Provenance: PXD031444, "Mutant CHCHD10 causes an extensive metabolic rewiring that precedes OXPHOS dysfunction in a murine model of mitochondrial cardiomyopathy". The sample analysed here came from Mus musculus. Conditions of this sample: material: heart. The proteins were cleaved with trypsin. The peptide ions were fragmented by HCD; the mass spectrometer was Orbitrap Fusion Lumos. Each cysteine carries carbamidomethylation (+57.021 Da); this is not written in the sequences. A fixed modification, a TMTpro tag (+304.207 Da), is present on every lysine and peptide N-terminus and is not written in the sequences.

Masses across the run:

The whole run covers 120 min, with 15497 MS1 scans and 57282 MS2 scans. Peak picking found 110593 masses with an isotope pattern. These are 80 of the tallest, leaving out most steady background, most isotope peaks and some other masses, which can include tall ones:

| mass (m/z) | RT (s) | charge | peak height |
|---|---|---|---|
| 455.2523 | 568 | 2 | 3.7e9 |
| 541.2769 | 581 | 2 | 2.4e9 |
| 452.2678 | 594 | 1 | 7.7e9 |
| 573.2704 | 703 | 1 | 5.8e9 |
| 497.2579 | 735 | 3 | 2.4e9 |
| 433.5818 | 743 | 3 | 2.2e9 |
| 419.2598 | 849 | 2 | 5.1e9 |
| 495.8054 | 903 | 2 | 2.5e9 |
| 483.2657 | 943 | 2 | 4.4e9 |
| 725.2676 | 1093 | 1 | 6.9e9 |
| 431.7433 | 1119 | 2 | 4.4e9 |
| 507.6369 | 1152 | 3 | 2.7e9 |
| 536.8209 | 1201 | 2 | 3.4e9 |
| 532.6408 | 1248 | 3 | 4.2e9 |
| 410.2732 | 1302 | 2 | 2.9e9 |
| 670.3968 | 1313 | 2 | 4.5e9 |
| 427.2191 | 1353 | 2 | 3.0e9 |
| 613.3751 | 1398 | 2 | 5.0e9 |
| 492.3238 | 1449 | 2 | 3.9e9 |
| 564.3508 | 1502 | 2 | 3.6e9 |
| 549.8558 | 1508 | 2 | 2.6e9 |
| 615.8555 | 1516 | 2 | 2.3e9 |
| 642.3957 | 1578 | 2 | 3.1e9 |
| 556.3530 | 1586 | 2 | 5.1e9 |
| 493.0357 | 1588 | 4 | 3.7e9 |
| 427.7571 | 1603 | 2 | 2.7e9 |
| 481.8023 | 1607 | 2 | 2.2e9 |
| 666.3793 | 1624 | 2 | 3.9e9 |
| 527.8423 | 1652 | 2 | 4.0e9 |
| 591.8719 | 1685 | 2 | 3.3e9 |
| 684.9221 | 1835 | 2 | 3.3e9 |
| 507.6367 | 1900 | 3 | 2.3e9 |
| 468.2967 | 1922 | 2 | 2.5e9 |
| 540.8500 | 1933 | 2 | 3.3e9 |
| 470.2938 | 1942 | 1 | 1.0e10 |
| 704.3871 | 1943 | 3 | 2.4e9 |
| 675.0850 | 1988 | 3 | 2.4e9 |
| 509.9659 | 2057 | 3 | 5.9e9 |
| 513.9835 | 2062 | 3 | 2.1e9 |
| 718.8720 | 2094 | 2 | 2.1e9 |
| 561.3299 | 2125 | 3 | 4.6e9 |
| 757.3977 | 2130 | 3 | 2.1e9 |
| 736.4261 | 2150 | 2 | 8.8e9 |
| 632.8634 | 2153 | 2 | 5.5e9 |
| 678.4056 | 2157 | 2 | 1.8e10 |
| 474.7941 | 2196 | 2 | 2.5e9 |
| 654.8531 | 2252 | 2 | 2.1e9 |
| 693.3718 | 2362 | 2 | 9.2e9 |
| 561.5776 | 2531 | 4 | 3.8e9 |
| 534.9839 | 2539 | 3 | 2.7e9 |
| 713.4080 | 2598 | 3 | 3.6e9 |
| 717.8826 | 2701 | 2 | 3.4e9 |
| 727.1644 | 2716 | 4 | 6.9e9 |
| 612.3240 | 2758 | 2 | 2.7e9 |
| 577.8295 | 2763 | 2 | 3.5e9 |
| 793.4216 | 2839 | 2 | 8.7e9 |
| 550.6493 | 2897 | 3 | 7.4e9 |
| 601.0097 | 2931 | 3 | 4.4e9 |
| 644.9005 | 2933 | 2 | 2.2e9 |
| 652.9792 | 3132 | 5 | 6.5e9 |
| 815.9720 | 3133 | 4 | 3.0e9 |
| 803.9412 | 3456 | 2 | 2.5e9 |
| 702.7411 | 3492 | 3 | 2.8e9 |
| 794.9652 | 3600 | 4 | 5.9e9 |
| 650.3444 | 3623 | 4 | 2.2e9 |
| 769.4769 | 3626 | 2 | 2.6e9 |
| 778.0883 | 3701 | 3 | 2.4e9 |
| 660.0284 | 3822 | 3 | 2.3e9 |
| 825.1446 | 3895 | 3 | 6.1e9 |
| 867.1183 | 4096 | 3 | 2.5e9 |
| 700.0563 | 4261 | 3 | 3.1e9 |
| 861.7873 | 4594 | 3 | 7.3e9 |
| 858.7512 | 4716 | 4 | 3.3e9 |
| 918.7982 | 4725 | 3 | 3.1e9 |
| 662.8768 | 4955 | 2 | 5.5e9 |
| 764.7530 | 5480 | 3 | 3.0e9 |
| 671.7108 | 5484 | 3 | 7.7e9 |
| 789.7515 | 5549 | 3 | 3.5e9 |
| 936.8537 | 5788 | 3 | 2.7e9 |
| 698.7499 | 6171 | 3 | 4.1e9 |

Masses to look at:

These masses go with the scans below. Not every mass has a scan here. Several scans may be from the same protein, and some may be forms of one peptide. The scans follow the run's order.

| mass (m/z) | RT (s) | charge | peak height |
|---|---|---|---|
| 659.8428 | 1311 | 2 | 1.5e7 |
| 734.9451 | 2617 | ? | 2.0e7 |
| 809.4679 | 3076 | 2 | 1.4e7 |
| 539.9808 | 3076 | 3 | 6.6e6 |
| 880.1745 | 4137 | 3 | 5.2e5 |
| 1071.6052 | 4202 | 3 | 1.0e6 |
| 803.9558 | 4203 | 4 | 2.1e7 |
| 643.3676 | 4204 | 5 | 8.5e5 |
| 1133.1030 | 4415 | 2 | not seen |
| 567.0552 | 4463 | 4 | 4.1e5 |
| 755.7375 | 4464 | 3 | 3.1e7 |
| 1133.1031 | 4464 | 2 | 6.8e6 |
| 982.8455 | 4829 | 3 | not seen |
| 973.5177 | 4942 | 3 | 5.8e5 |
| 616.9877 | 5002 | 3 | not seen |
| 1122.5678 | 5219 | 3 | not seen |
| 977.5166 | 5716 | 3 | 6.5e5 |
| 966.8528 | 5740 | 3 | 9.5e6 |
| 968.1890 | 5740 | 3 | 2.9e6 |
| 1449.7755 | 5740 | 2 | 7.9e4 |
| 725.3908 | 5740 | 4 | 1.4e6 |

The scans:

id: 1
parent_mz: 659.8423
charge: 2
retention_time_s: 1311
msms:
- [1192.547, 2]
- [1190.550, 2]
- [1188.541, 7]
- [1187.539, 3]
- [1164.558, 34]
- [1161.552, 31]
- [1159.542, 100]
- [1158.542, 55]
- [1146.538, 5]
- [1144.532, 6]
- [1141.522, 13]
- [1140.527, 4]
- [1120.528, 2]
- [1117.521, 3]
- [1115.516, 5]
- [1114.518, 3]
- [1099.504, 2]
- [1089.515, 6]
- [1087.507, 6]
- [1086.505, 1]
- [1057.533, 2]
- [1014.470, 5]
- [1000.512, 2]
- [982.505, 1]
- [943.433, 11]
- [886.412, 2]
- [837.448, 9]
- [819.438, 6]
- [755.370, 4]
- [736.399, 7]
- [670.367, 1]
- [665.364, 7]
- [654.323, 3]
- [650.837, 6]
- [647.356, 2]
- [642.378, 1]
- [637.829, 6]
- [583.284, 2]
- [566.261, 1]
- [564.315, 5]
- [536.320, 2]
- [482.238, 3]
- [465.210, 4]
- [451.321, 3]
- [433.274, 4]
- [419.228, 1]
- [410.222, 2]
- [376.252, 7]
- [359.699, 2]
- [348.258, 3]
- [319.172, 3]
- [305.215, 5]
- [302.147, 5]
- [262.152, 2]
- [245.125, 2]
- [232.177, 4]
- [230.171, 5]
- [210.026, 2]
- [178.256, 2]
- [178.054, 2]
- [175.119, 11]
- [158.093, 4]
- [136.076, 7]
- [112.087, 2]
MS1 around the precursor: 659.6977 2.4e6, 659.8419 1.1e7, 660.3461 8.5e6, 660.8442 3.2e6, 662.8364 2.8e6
Possible sequences:
* AGMTATYGSR (very strong, 99%)
Labelled peaks: 175.12 [y1]; 262.15 [y2]; 319.17 [y3]; 482.24 [y4]; 583.28 [y5]; 654.32 [y6]; 755.37 [y7]; 886.41 [y8]; 943.43 [y9]; 376.25 [b1]; 433.27 [b2]; 564.32 [b3]; 665.36 [b4]; 736.40 [b5]; 837.45 [b6]; 1000.51 [b7]; 1057.53 [b8]; 158.09 [y1-NH3]; 245.13 [y2-NH3]; 302.15 [y3-NH3]; 465.21 [y4-NH3]; 566.26 [y5-NH3]; 647.36 [b4-H2O]; 819.44 [b6-H2O]; 982.51 [b7-H2O]; 348.26 [a1]; 536.32 [a3]; 650.84 [precursor-H2O++]; 112.09 [R-NH3 immonium]; 136.08 [Y immonium]; 305.22 [intact tag]

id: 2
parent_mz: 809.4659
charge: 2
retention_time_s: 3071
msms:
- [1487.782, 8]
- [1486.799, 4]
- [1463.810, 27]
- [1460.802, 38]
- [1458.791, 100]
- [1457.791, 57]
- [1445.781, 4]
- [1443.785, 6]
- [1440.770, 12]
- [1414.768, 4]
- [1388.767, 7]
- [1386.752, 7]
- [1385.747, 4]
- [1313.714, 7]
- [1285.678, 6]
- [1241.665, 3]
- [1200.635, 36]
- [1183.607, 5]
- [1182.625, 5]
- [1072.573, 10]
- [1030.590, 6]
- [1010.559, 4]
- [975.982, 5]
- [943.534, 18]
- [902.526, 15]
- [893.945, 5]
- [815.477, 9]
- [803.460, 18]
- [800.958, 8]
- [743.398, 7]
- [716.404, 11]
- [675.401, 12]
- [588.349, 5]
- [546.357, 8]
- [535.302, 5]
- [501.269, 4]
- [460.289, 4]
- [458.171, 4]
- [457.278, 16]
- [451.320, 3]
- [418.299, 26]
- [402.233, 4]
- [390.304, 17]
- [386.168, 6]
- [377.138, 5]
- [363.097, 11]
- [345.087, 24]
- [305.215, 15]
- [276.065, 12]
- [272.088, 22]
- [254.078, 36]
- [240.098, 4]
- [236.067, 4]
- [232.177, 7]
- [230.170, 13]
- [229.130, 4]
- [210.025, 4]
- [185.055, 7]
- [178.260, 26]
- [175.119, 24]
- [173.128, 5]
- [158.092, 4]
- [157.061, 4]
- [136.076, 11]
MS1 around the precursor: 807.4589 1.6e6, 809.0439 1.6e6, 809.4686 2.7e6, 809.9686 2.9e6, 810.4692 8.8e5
Possible sequences:
* IQEQVQQTLAR (very strong, 99%)
Labelled peaks: 175.12 [y1]; 460.29 [y4]; 588.35 [y5]; 716.40 [y6]; 815.48 [y7]; 943.53 [y8]; 1072.57 [y9]; 1200.64 [y10]; 418.30 [b1]; 546.36 [b2]; 675.40 [b3]; 803.46 [b4]; 902.53 [b5]; 1030.59 [b6]; 158.09 [y1-NH3]; 229.13 [y2-NH3]; 1182.63 [y10-H2O]; 1183.61 [y10-NH3]; 390.30 [a1]; 800.96 [precursor-NH3++]; 386.17 [internal QEQ]; 305.22 [intact tag]

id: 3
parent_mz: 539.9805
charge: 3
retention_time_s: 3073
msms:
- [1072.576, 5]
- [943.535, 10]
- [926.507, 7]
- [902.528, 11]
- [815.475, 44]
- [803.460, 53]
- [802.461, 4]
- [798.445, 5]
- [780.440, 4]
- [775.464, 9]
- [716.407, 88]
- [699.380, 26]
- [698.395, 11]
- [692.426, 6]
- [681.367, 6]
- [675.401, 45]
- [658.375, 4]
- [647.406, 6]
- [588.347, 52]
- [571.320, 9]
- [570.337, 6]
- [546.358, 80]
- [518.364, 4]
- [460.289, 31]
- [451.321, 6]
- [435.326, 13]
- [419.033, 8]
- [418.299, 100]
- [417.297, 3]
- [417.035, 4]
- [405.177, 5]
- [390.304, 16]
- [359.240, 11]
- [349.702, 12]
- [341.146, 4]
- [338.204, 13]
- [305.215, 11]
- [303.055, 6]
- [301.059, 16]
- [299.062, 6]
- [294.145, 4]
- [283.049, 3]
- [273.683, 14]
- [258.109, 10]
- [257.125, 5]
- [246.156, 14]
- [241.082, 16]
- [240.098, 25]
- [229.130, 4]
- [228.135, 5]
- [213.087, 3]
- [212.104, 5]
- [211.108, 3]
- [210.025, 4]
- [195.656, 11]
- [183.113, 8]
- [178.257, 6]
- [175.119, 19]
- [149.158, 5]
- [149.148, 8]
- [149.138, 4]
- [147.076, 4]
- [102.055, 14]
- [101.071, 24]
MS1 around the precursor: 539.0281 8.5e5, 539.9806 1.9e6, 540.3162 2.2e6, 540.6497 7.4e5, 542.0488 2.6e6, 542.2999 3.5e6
Same neutral mass as scan 2, at another charge and at about the same time. Shared peaks include that scan's b5, y1, y4, y5, y6, y7, y8 and y9.
Possible sequences:
* IQEQVQQTLAR (very strong, 99%)
Labelled peaks: 175.12 [y1]; 246.16 [y2]; 359.24 [y3]; 460.29 [y4]; 588.35 [y5]; 716.41 [y6]; 815.48 [y7]; 943.54 [y8]; 1072.58 [y9]; 418.30 [b1]; 546.36 [b2]; 675.40 [b3]; 803.46 [b4]; 902.53 [b5]; 229.13 [y2-NH3]; 570.34 [y5-H2O]; 571.32 [y5-NH3]; 698.40 [y6-H2O]; 699.38 [y6-NH3]; 349.70 [y6-H2O++]; 798.45 [y7-NH3]; 926.51 [y8-NH3]; 658.38 [b3-NH3]; 390.30 [a1]; 518.36 [a2]; 647.41 [a3]; 775.46 [a4]; 228.14 [internal QV]; 240.10 [internal QE-H2O]; 257.13 [internal QQ]; 258.11 [internal QE]; 101.07 [Q immonium]; 102.06 [E immonium]; 305.22 [intact tag]

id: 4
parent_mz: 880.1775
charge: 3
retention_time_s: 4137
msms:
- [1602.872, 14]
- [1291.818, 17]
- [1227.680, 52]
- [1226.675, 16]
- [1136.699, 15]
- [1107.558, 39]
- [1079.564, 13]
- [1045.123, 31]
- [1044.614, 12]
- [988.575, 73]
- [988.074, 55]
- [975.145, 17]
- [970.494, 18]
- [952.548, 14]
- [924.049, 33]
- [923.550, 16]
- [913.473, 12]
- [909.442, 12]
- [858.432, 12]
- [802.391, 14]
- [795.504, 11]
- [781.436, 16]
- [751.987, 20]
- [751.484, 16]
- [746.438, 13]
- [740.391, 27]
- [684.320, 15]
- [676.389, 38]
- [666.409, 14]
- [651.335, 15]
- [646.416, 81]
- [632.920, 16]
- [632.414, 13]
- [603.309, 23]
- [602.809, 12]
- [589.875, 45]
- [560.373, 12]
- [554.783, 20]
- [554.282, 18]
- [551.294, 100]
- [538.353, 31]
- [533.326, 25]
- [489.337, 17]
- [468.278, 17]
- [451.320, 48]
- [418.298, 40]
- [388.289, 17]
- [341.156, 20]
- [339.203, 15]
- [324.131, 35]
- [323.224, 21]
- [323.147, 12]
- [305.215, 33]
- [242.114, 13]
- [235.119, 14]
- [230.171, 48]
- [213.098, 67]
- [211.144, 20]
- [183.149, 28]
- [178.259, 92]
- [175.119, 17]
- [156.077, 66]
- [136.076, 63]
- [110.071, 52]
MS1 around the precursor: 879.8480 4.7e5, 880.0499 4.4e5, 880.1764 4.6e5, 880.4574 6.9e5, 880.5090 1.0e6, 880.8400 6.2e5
Possible sequences:
* IAAGEKIPLSQEEIPLQGH (very strong, 99%)
Labelled peaks: 156.08 [y1]; 213.10 [y2]; 341.16 [y3]; 551.29 [y5]; 418.30 [b1]; 489.34 [b2]; 560.37 [b3]; 746.44 [b5]; 589.88 [b6++]; 1291.82 [b7]; 646.42 [b7++]; 751.48 [b9++]; 923.55 [b12++]; 988.07 [b13++]; 1044.61 [b14++]; 323.15 [y3-H2O]; 324.13 [y3-NH3]; 339.20 [internal PLQ]; 684.32 [internal PLSQEE]; 110.07 [H immonium]; 305.22 [intact tag]; 751.99 [b9++ isotope]; 924.05 [b12++ isotope]; 988.58 [b13++ isotope]

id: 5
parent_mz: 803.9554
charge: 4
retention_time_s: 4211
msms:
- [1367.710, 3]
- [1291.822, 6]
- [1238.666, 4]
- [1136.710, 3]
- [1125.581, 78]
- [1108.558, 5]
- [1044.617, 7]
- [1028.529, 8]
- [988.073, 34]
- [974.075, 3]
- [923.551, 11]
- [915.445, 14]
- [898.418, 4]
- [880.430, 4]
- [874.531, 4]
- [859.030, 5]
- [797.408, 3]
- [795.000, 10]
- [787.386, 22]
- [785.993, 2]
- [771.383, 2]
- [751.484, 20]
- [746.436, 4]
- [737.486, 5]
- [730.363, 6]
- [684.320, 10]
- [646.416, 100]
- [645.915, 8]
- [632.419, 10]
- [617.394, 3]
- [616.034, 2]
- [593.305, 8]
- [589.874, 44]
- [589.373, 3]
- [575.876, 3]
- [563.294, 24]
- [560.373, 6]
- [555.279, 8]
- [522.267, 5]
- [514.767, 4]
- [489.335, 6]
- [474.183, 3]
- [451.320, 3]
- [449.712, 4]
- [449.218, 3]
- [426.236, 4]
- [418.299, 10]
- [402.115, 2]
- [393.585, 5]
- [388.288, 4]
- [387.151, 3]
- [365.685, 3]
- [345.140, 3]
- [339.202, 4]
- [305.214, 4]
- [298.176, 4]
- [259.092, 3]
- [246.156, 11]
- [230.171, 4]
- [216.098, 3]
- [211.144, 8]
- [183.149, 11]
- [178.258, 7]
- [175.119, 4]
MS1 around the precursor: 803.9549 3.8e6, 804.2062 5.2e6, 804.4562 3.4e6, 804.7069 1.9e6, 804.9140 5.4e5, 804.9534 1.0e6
Against scan 4, the neutral mass is about 574.28 Da heavier. Shared peaks include that scan's b5, b6++, b7, b7++, b9++, b12++, b13++ and b14++. Moved by the same mass: scan 4's y1 to 730.36 (y6 here), y2 to 787.39 (y7 here), y3 to 915.45 (y8 here), y5 to 1125.58 (y10 here).
Possible sequences:
* IAAGEKIPLSQEEIPLQGHAFEAR (very strong, 99%)
Labelled peaks: 175.12 [y1]; 246.16 [y2]; 522.27 [y4]; 593.31 [y5]; 730.36 [y6]; 365.69 [y6++]; 787.39 [y7]; 915.45 [y8]; 1028.53 [y9]; 514.77 [y9++]; 1125.58 [y10]; 563.29 [y10++]; 1238.67 [y11]; 1367.71 [y12]; 418.30 [b1]; 489.34 [b2]; 560.37 [b3]; 617.39 [b4]; 746.44 [b5]; 589.87 [b6++]; 1291.82 [b7]; 646.42 [b7++]; 751.48 [b9++]; 795.00 [b10++]; 859.03 [b11++]; 923.55 [b12++]; 988.07 [b13++]; 1044.62 [b14++]; 898.42 [y8-NH3]; 449.22 [y8-H2O++]; 449.71 [y8-NH3++]; 1108.56 [y10-NH3]; 785.99 [b10-H2O++]; 183.15 [internal IP-CO]; 211.14 [internal IP]; 216.10 [internal SQ]; 259.09 [internal EE]; 298.18 [internal PLS]; 339.20 [internal PLQ]; 345.14 [internal SQE]; 387.15 [internal QEE]; 426.24 [internal PLSQ]; 474.18 [internal SQEE]; 555.28 [internal PLSQE]; 684.32 [internal PLSQEE]; 305.21 [intact tag]

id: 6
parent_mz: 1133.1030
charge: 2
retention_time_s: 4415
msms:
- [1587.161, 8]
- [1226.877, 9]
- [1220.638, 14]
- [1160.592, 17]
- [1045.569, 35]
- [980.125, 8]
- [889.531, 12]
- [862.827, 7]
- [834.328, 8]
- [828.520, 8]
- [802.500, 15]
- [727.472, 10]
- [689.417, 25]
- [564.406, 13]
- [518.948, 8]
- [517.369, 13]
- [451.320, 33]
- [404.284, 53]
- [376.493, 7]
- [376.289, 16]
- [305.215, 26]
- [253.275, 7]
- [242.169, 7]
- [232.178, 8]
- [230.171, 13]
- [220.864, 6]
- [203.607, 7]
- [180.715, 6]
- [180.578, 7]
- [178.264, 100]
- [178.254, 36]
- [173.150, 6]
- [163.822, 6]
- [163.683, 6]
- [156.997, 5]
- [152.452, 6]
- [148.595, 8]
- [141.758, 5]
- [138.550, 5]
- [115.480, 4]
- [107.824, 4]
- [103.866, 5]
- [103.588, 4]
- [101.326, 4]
Possible sequences:
* VLGDLSSEDGCTYLK (very strong, 99%)
Labelled peaks: 451.32 [y1]; 564.41 [y2]; 727.47 [y3]; 828.52 [y4]; 1045.57 [y6]; 1160.59 [y7]; 404.28 [b1]; 517.37 [b2]; 689.42 [b4]; 802.50 [b5]; 889.53 [b6]; 1220.64 [b9]; 376.29 [a1]; 305.22 [intact tag]

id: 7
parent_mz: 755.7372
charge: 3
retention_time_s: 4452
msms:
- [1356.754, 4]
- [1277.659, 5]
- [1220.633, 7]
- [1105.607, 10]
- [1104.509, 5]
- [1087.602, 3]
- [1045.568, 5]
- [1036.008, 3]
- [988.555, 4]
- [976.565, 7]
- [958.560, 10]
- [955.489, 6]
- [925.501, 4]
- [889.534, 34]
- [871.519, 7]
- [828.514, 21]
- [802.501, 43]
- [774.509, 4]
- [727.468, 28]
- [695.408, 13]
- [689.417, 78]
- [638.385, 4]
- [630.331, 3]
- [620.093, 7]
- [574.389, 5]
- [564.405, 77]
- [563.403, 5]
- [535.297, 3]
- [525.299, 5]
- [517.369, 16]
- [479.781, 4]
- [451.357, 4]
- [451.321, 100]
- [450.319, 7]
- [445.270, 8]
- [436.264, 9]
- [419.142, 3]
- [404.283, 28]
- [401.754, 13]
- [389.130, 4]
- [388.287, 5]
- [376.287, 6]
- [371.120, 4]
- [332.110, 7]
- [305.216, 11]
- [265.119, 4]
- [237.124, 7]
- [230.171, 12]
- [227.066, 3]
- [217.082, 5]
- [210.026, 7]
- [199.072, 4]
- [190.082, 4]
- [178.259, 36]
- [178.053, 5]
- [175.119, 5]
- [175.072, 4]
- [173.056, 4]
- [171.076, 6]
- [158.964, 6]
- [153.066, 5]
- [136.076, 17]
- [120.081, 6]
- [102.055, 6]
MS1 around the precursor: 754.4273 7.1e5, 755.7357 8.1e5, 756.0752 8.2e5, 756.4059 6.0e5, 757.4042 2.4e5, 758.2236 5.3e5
The same neutral mass as scan 6, in a different charge state. The peaks in common include that scan's b5, b6, b9, y1, y2, y3, y4 and y6.
Possible sequences:
* VLGDLSSEDGCTYLK (very strong, 99%)
Labelled peaks: 451.32 [y1]; 564.41 [y2]; 727.47 [y3]; 828.51 [y4]; 988.56 [y5]; 1045.57 [y6]; 404.28 [b1]; 517.37 [b2]; 574.39 [b3]; 689.42 [b4]; 802.50 [b5]; 889.53 [b6]; 976.57 [b7]; 1105.61 [b8]; 1220.63 [b9]; 1277.66 [b10]; 871.52 [b6-H2O]; 958.56 [b7-H2O]; 1087.60 [b8-H2O]; 376.29 [a1]; 774.51 [a5]; 173.06 [internal GD]; 175.07 [internal SS]; 199.07 [internal SE-H2O]; 217.08 [internal SE]; 237.12 [internal TY-CO]; 265.12 [internal TY]; 332.11 [internal SED]; 389.13 [internal SEDG]; 419.14 [internal SSED]; 102.06 [E immonium]; 136.08 [Y immonium]; 305.22 [intact tag]

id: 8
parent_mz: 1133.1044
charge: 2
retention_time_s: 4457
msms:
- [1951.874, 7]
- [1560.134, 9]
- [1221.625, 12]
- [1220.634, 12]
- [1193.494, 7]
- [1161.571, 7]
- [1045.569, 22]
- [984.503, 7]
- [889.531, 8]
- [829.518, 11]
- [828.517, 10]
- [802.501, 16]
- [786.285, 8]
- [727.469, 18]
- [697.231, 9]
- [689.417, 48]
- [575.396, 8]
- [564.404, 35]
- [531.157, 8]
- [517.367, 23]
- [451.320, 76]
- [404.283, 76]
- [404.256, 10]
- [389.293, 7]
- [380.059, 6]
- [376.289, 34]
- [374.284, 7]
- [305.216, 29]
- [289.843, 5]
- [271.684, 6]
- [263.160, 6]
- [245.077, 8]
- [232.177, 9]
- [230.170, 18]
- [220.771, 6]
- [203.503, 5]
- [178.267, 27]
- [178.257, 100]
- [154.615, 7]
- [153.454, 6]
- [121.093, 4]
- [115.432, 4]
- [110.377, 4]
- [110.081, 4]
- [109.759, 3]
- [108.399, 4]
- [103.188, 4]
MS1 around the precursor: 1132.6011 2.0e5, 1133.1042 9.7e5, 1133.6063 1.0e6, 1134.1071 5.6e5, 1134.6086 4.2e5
The same precursor as scan 6. Recurring here: that scan's b5, b6, b9, y1, y2, y3, y4 and y6.
Possible sequences:
* VLGDLSSEDGCTYLK (very strong, 99%)
Labelled peaks: 451.32 [y1]; 564.40 [y2]; 727.47 [y3]; 828.52 [y4]; 1045.57 [y6]; 404.28 [b1]; 517.37 [b2]; 689.42 [b4]; 802.50 [b5]; 889.53 [b6]; 1220.63 [b9]; 376.29 [a1]; 245.08 [internal ED]; 305.22 [intact tag]

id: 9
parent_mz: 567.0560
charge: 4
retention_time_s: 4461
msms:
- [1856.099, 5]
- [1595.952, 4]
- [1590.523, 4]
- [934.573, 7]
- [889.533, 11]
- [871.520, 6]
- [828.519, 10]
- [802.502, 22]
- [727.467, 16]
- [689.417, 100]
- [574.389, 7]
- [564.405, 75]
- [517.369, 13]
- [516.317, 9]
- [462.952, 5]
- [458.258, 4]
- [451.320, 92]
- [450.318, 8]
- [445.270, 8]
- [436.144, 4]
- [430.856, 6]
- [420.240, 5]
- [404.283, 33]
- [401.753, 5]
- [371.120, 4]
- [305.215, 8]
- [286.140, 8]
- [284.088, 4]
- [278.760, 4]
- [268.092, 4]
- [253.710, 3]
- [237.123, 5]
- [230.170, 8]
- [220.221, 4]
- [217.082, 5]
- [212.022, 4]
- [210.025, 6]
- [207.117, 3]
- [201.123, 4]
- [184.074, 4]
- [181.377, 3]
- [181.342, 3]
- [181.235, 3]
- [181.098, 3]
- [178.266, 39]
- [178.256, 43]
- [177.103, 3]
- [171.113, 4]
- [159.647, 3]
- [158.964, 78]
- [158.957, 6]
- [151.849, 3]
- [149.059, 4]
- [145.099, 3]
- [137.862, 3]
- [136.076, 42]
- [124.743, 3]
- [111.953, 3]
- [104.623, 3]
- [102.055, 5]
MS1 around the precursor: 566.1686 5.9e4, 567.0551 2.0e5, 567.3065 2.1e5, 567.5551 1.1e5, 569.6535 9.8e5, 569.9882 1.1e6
The same neutral mass as scan 8, in a different charge state and at about the same time. Shared peaks include scan 8's b2, b4, b5, b6, y1, y2, y3 and y4.
Possible sequences:
* VLGDLSSEDGCTYLK (very strong, 99%)
Labelled peaks: 451.32 [y1]; 564.41 [y2]; 727.47 [y3]; 828.52 [y4]; 404.28 [b1]; 517.37 [b2]; 574.39 [b3]; 689.42 [b4]; 802.50 [b5]; 889.53 [b6]; 871.52 [b6-H2O]; 171.11 [internal LG]; 201.12 [internal LS]; 217.08 [internal SE]; 286.14 [internal LGD]; 102.06 [E immonium]; 136.08 [Y immonium]; 305.22 [intact tag]

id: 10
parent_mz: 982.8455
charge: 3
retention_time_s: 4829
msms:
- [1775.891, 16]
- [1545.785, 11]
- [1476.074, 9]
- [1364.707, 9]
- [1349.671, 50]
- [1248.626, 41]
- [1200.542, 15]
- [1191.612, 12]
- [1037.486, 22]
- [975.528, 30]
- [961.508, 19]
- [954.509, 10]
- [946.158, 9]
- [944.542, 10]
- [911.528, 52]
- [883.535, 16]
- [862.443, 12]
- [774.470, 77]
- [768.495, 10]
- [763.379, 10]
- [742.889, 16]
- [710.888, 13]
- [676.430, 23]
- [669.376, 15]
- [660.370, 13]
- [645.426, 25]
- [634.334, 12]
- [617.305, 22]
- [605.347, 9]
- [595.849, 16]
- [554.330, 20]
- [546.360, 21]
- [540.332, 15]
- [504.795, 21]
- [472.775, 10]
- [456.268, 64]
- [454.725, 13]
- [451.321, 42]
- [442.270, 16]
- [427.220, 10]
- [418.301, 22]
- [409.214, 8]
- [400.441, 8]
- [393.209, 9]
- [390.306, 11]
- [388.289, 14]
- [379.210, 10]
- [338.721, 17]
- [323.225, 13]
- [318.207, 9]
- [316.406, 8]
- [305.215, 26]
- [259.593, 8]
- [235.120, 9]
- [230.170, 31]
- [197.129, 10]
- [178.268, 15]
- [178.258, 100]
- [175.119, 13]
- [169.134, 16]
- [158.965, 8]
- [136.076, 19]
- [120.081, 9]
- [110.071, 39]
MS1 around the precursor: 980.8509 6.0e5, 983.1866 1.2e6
Possible sequences:
* LQVEHPVTEM(ox)ITGTDLVEW(diox)QLR (strong, 85%)
* another sequence or form (very weak, 15%)
Labelled peaks: 175.12 [y1]; 634.33 [y4]; 763.38 [y5]; 862.44 [y6]; 975.53 [y7]; 1191.61 [y9]; 1248.63 [y10]; 1349.67 [y11]; 418.30 [b1]; 546.36 [b2]; 645.43 [b3]; 774.47 [b4]; 911.53 [b5]; 456.27 [b5++]; 504.80 [b6++]; 554.33 [b7++]; 669.38 [b9++]; 742.89 [b10++]; 617.31 [y4-NH3]; 1545.79 [y13-CH4SO]; 1775.89 [y15-CH4SO]; 595.85 [b8-H2O++]; 660.37 [b9-H2O++]; 390.31 [a1]; 883.54 [a5]; 961.51 [precursor-CH4SO+++]; 169.13 [internal PV-CO]; 197.13 [internal PV]; 235.12 [internal HP]; 427.22 [internal PVTE]; 110.07 [H immonium]; 305.22 [intact tag]

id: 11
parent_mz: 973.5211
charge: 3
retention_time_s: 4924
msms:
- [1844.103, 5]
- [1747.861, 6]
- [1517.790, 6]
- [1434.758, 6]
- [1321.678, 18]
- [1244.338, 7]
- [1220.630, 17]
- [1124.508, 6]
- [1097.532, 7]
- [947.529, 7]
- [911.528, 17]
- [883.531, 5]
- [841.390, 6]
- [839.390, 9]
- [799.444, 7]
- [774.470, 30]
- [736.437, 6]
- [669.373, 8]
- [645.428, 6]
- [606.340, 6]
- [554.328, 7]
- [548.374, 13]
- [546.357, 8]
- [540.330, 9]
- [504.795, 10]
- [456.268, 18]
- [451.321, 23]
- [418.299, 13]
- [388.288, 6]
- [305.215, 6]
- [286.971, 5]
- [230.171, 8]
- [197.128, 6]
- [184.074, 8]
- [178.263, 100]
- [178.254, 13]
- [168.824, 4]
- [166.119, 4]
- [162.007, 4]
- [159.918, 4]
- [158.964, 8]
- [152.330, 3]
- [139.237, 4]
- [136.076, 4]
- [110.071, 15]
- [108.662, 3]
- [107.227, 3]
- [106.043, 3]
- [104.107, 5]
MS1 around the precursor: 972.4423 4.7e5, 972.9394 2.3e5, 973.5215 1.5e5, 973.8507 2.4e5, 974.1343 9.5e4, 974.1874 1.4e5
Relative to scan 10, this peptide measures about 27.97 Da lighter. Recurring here: that scan's b2, b3, b4, b5, b5++, b6++, b7++ and b9++. Moved by the same mass: that scan's y10 to 1220.63, y11 to 1321.68.
Possible sequences:
* LQVEHPVTEM(ox)ITGTDLVEW(kyn)QLR (strong, 85%)
* another sequence or form (very weak, 15%)
Labelled peaks: 606.34 [y4]; 947.53 [y7]; 1220.63 [y10]; 1321.68 [y11]; 1434.76 [y12]; 418.30 [b1]; 546.36 [b2]; 645.43 [b3]; 774.47 [b4]; 911.53 [b5]; 456.27 [b5++]; 504.80 [b6++]; 554.33 [b7++]; 669.37 [b9++]; 1517.79 [y13-CH4SO]; 883.53 [a5]; 110.07 [H immonium]; 305.22 [intact tag]

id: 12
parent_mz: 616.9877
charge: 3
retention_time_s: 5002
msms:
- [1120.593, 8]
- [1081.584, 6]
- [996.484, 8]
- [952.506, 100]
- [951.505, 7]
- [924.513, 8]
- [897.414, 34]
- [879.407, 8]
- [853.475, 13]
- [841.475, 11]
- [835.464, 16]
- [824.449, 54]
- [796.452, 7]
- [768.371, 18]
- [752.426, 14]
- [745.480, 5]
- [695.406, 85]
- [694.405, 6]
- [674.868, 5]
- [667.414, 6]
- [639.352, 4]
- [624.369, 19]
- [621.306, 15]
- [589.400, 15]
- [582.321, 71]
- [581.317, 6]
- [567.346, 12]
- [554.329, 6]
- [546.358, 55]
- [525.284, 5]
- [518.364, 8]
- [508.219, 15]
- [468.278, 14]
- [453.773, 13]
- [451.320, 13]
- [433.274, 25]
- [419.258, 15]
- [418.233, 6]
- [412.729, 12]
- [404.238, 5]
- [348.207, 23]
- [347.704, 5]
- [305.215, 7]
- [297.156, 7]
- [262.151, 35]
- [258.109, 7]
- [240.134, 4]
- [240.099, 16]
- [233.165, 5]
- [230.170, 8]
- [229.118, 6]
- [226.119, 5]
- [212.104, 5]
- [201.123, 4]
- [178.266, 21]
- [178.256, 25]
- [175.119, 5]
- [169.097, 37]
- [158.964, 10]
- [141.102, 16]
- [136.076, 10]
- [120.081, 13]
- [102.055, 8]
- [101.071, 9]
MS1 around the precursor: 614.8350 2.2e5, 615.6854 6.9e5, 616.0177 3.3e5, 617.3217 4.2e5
Possible sequences:
* YVGAGTVEFIMDSR (very strong, 99%)
Labelled peaks: 175.12 [y1]; 262.15 [y2]; 508.22 [y4]; 621.31 [y5]; 768.37 [y6]; 897.41 [y7]; 996.48 [y8]; 468.28 [b1]; 567.35 [b2]; 624.37 [b3]; 695.41 [b4]; 752.43 [b5]; 853.48 [b6]; 1081.58 [b8]; 879.41 [y7-H2O]; 835.46 [b6-H2O]; 667.41 [a4]; 102.06 [E immonium]; 120.08 [F immonium]; 136.08 [Y immonium]; 305.22 [intact tag]

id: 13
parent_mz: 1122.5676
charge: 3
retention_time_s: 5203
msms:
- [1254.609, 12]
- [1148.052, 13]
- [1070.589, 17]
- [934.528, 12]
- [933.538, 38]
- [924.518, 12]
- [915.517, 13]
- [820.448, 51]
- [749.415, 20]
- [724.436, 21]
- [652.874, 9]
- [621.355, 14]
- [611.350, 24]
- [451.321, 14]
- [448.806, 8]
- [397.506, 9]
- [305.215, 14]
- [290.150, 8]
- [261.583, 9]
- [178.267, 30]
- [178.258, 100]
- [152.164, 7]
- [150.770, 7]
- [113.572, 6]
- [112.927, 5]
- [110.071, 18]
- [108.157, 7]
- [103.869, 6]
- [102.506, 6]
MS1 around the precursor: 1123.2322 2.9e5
Possible sequences:
* SSAAQAIHPGYGFLSENMEFAELCK (strong, 90%)
Labelled peaks: 451.32 [y1]; 611.35 [y2]; 724.44 [y3]; 924.52 [y5]; 621.36 [b4]; 749.42 [b5]; 820.45 [b6]; 933.54 [b7]; 1070.59 [b8]; 1148.05 [b19++]; 915.52 [b7-H2O]; 110.07 [H immonium]; 305.22 [intact tag]

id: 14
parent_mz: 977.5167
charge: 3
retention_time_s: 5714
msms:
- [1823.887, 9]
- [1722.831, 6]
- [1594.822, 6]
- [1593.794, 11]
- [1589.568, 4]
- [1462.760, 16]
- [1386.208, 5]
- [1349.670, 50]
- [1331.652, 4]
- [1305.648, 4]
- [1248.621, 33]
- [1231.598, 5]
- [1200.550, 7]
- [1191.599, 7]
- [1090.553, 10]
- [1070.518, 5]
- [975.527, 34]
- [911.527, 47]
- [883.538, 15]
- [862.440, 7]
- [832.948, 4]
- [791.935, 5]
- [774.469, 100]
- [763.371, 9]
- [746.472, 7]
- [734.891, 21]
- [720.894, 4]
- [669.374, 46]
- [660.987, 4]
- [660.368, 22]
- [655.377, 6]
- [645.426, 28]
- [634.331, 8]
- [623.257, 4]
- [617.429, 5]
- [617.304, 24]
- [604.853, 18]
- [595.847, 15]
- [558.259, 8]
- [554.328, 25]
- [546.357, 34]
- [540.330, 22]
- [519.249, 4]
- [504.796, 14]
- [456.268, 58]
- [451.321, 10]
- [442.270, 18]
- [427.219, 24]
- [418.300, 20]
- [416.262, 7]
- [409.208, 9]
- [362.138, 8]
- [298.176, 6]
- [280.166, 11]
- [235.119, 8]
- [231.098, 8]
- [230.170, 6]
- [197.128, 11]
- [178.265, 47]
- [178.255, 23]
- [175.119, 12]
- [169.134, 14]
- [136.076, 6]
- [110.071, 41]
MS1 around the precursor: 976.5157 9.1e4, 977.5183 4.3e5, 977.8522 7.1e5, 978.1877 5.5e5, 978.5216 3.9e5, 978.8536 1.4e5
Against scan 10, this peptide measures about 15.99 Da lighter. Recurring here: scan 10's y1, y4, y5, y6, y7, y9, y10 and y11. Moved by the same mass, divided by the ion's charge: scan 10's b10++ to 734.89.
Possible sequences:
* LQVEHPVTEMITGTDLVEW(diox)QLR (strong, 90%)
Labelled peaks: 175.12 [y1]; 416.26 [y3]; 634.33 [y4]; 763.37 [y5]; 862.44 [y6]; 975.53 [y7]; 1090.55 [y8]; 1191.60 [y9]; 1248.62 [y10]; 1349.67 [y11]; 1462.76 [y12]; 1593.79 [y13]; 1722.83 [y14]; 1823.89 [y15]; 418.30 [b1]; 546.36 [b2]; 645.43 [b3]; 774.47 [b4]; 911.53 [b5]; 456.27 [b5++]; 504.80 [b6++]; 554.33 [b7++]; 604.85 [b8++]; 669.37 [b9++]; 734.89 [b10++]; 617.30 [y4-NH3]; 1231.60 [y10-NH3]; 1331.65 [y11-H2O]; 1070.52 [y18-NH3++]; 595.85 [b8-H2O++]; 660.37 [b9-H2O++]; 832.95 [b12-H2O++]; 617.43 [a3]; 746.47 [a4]; 883.54 [a5]; 169.13 [internal PV-CO]; 197.13 [internal PV]; 231.10 [internal TE]; 235.12 [internal HP]; 280.17 [internal PVT-H2O]; 298.18 [internal PVT]; 362.14 [internal TEM]; 427.22 [internal PVTE]; 558.26 [internal PVTEM]; 110.07 [H immonium]

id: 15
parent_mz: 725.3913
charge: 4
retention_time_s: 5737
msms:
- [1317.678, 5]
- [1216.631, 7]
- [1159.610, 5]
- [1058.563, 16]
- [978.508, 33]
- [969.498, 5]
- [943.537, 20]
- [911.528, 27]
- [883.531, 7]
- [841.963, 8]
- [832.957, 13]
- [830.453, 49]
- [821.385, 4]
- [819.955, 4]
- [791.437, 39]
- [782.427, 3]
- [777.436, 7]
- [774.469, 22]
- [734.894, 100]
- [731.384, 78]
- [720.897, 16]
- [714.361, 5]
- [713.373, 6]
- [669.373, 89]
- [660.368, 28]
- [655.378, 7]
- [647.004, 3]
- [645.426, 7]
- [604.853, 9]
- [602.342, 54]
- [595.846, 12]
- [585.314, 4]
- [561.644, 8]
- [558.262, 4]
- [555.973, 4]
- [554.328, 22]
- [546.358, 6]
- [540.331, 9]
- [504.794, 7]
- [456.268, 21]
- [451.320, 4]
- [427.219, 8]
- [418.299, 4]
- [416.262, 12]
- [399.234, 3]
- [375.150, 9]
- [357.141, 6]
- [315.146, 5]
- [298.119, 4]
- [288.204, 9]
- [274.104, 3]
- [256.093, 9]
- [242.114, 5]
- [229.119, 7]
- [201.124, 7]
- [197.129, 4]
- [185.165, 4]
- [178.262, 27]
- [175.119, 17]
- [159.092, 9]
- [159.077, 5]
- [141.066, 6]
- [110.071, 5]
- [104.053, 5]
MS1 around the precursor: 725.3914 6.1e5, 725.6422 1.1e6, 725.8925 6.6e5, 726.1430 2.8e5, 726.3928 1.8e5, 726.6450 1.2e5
Compared with scan 14, the neutral mass is about 31.99 Da lighter. The peaks in common include that scan's b5++, b6++, b7++, b8++, b9++, b10++, y1 and y3. Shifted by that mass: scan 14's y4 to 602.34, y5 to 731.38, y6 to 830.45, y7 to 943.54, y8 to 1058.56.
Possible sequences:
* LQVEHPVTEMITGTDLVEWQLR (very strong, 99%)
Labelled peaks: 175.12 [y1]; 288.20 [y2]; 416.26 [y3]; 602.34 [y4]; 731.38 [y5]; 830.45 [y6]; 943.54 [y7]; 1058.56 [y8]; 1159.61 [y9]; 1216.63 [y10]; 1317.68 [y11]; 418.30 [b1]; 546.36 [b2]; 645.43 [b3]; 774.47 [b4]; 911.53 [b5]; 456.27 [b5++]; 504.79 [b6++]; 554.33 [b7++]; 604.85 [b8++]; 669.37 [b9++]; 734.89 [b10++]; 791.44 [b11++]; 841.96 [b12++]; 978.51 [b15++]; 399.23 [y3-NH3]; 585.31 [y4-NH3]; 713.37 [y5-H2O]; 714.36 [y5-NH3]; 595.85 [b8-H2O++]; 660.37 [b9-H2O++]; 782.43 [b11-H2O++]; 832.96 [b12-H2O++]; 969.50 [b15-H2O++]; 883.53 [a5]; 141.07 [internal TG-H2O]; 159.08 [internal TG]; 197.13 [internal PV]; 201.12 [internal VT]; 229.12 [internal VE]; 256.09 [internal GTD-H2O]; 274.10 [internal GTD]; 315.15 [internal WQ]; 375.15 [internal TGTD]; 427.22 [internal PVTE]; 558.26 [internal PVTEM]; 104.05 [M immonium]; 110.07 [H immonium]; 159.09 [W immonium]

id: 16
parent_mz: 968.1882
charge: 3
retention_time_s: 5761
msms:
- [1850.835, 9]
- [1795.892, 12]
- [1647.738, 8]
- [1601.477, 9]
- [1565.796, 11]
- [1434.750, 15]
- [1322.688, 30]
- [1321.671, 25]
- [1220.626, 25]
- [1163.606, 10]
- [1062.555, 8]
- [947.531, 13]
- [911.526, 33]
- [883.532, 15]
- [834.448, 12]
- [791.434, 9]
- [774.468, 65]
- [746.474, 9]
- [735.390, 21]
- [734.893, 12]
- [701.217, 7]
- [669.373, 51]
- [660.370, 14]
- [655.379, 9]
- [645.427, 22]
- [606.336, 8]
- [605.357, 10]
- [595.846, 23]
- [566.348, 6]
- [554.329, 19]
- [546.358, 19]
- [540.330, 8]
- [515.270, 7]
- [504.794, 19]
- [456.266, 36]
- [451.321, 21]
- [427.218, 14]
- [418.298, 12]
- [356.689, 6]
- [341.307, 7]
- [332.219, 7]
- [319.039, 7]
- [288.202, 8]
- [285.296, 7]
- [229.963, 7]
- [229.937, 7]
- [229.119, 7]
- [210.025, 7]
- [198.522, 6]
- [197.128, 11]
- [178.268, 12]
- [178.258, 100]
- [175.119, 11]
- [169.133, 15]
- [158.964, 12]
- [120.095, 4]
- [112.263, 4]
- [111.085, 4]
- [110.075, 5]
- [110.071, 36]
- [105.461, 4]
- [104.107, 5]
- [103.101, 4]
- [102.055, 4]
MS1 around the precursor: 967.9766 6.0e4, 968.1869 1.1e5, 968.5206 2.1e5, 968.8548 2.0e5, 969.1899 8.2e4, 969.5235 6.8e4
Relative to scan 15, this peptide measures about 4.01 Da heavier. The peaks in common include that scan's b5++, b6++, b7++, b9++, b10++, b11++, y1 and y2. Moved by the same mass: that scan's y4 to 606.34, y6 to 834.45, y7 to 947.53, y8 to 1062.56, y9 to 1163.61.
Possible sequences:
* LQVEHPVTEMITGTDLVEW(kyn)QLR (strong, 85%)
* another sequence or form (very weak, 15%)
Labelled peaks: 175.12 [y1]; 288.20 [y2]; 606.34 [y4]; 834.45 [y6]; 947.53 [y7]; 1062.56 [y8]; 1163.61 [y9]; 1220.63 [y10]; 1321.67 [y11]; 1434.75 [y12]; 1565.80 [y13]; 1795.89 [y15]; 418.30 [b1]; 546.36 [b2]; 645.43 [b3]; 774.47 [b4]; 911.53 [b5]; 456.27 [b5++]; 504.79 [b6++]; 554.33 [b7++]; 669.37 [b9++]; 734.89 [b10++]; 791.43 [b11++]; 595.85 [b8-H2O++]; 660.37 [b9-H2O++]; 746.47 [a4]; 883.53 [a5]; 169.13 [internal PV-CO]; 197.13 [internal PV]; 229.12 [internal VE]; 427.22 [internal PVTE]; 102.06 [E immonium]; 110.07 [H immonium]

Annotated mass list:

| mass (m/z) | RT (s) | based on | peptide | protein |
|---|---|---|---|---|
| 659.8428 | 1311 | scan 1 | AGMTATYGSR | Pkp2 |
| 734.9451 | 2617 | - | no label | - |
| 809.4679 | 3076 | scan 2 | IQEQVQQTLAR | Pkp2 |
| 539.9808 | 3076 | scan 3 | IQEQVQQTLAR | Pkp2 |
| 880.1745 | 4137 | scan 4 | IAAGEKIPLSQEEIPLQGH | Mccc1 |
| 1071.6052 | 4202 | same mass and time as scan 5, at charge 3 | IAAGEKIPLSQEEIPLQGHAFEAR | Mccc1 |
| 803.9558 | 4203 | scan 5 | IAAGEKIPLSQEEIPLQGHAFEAR | Mccc1 |
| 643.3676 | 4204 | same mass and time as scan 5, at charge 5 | IAAGEKIPLSQEEIPLQGHAFEAR | Mccc1 |
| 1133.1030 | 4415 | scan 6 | VLGDLSSEDGCTYLK | Mccc1 |
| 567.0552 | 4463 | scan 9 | VLGDLSSEDGCTYLK | Mccc1 |
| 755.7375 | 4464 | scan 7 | VLGDLSSEDGCTYLK | Mccc1 |
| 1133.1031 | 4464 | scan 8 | VLGDLSSEDGCTYLK | Mccc1 |
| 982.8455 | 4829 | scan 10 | LQVEHPVTEM(ox)ITGTDLVEW(diox)QLR | Mccc1 |
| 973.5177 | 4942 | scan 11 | LQVEHPVTEM(ox)ITGTDLVEW(kyn)QLR | Mccc1 |
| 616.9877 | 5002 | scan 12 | YVGAGTVEFIMDSR | Mccc1 |
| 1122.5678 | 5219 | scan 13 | SSAAQAIHPGYGFLSENMEFAELCK | Mccc1 |
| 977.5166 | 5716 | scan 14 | LQVEHPVTEMITGTDLVEW(diox)QLR | Mccc1 |
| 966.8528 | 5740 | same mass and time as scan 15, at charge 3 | LQVEHPVTEMITGTDLVEWQLR | Mccc1 |
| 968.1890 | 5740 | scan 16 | LQVEHPVTEMITGTDLVEW(kyn)QLR | Mccc1 |
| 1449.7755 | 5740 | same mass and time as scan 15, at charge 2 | LQVEHPVTEMITGTDLVEWQLR | Mccc1 |
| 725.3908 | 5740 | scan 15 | LQVEHPVTEMITGTDLVEWQLR | Mccc1 |

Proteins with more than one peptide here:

- Scans 1, 2 and 3: 2 peptides of Plakophilin-2 (Pkp2, Q9CQ73). These scans cover residues 56-66 and 113-122 of its 795 residues.
- Scans 4, 5, 6, 7, 8, 9, 10, 11, 12, 13, 14, 15 and 16: 6 peptides of Methylcrotonoyl-CoA carboxylase subunit alpha, mitochondrial (Mccc1, Q99MR8). These scans cover residues 115-139, 311-324, 336-381 and 581-595 of its 717 residues.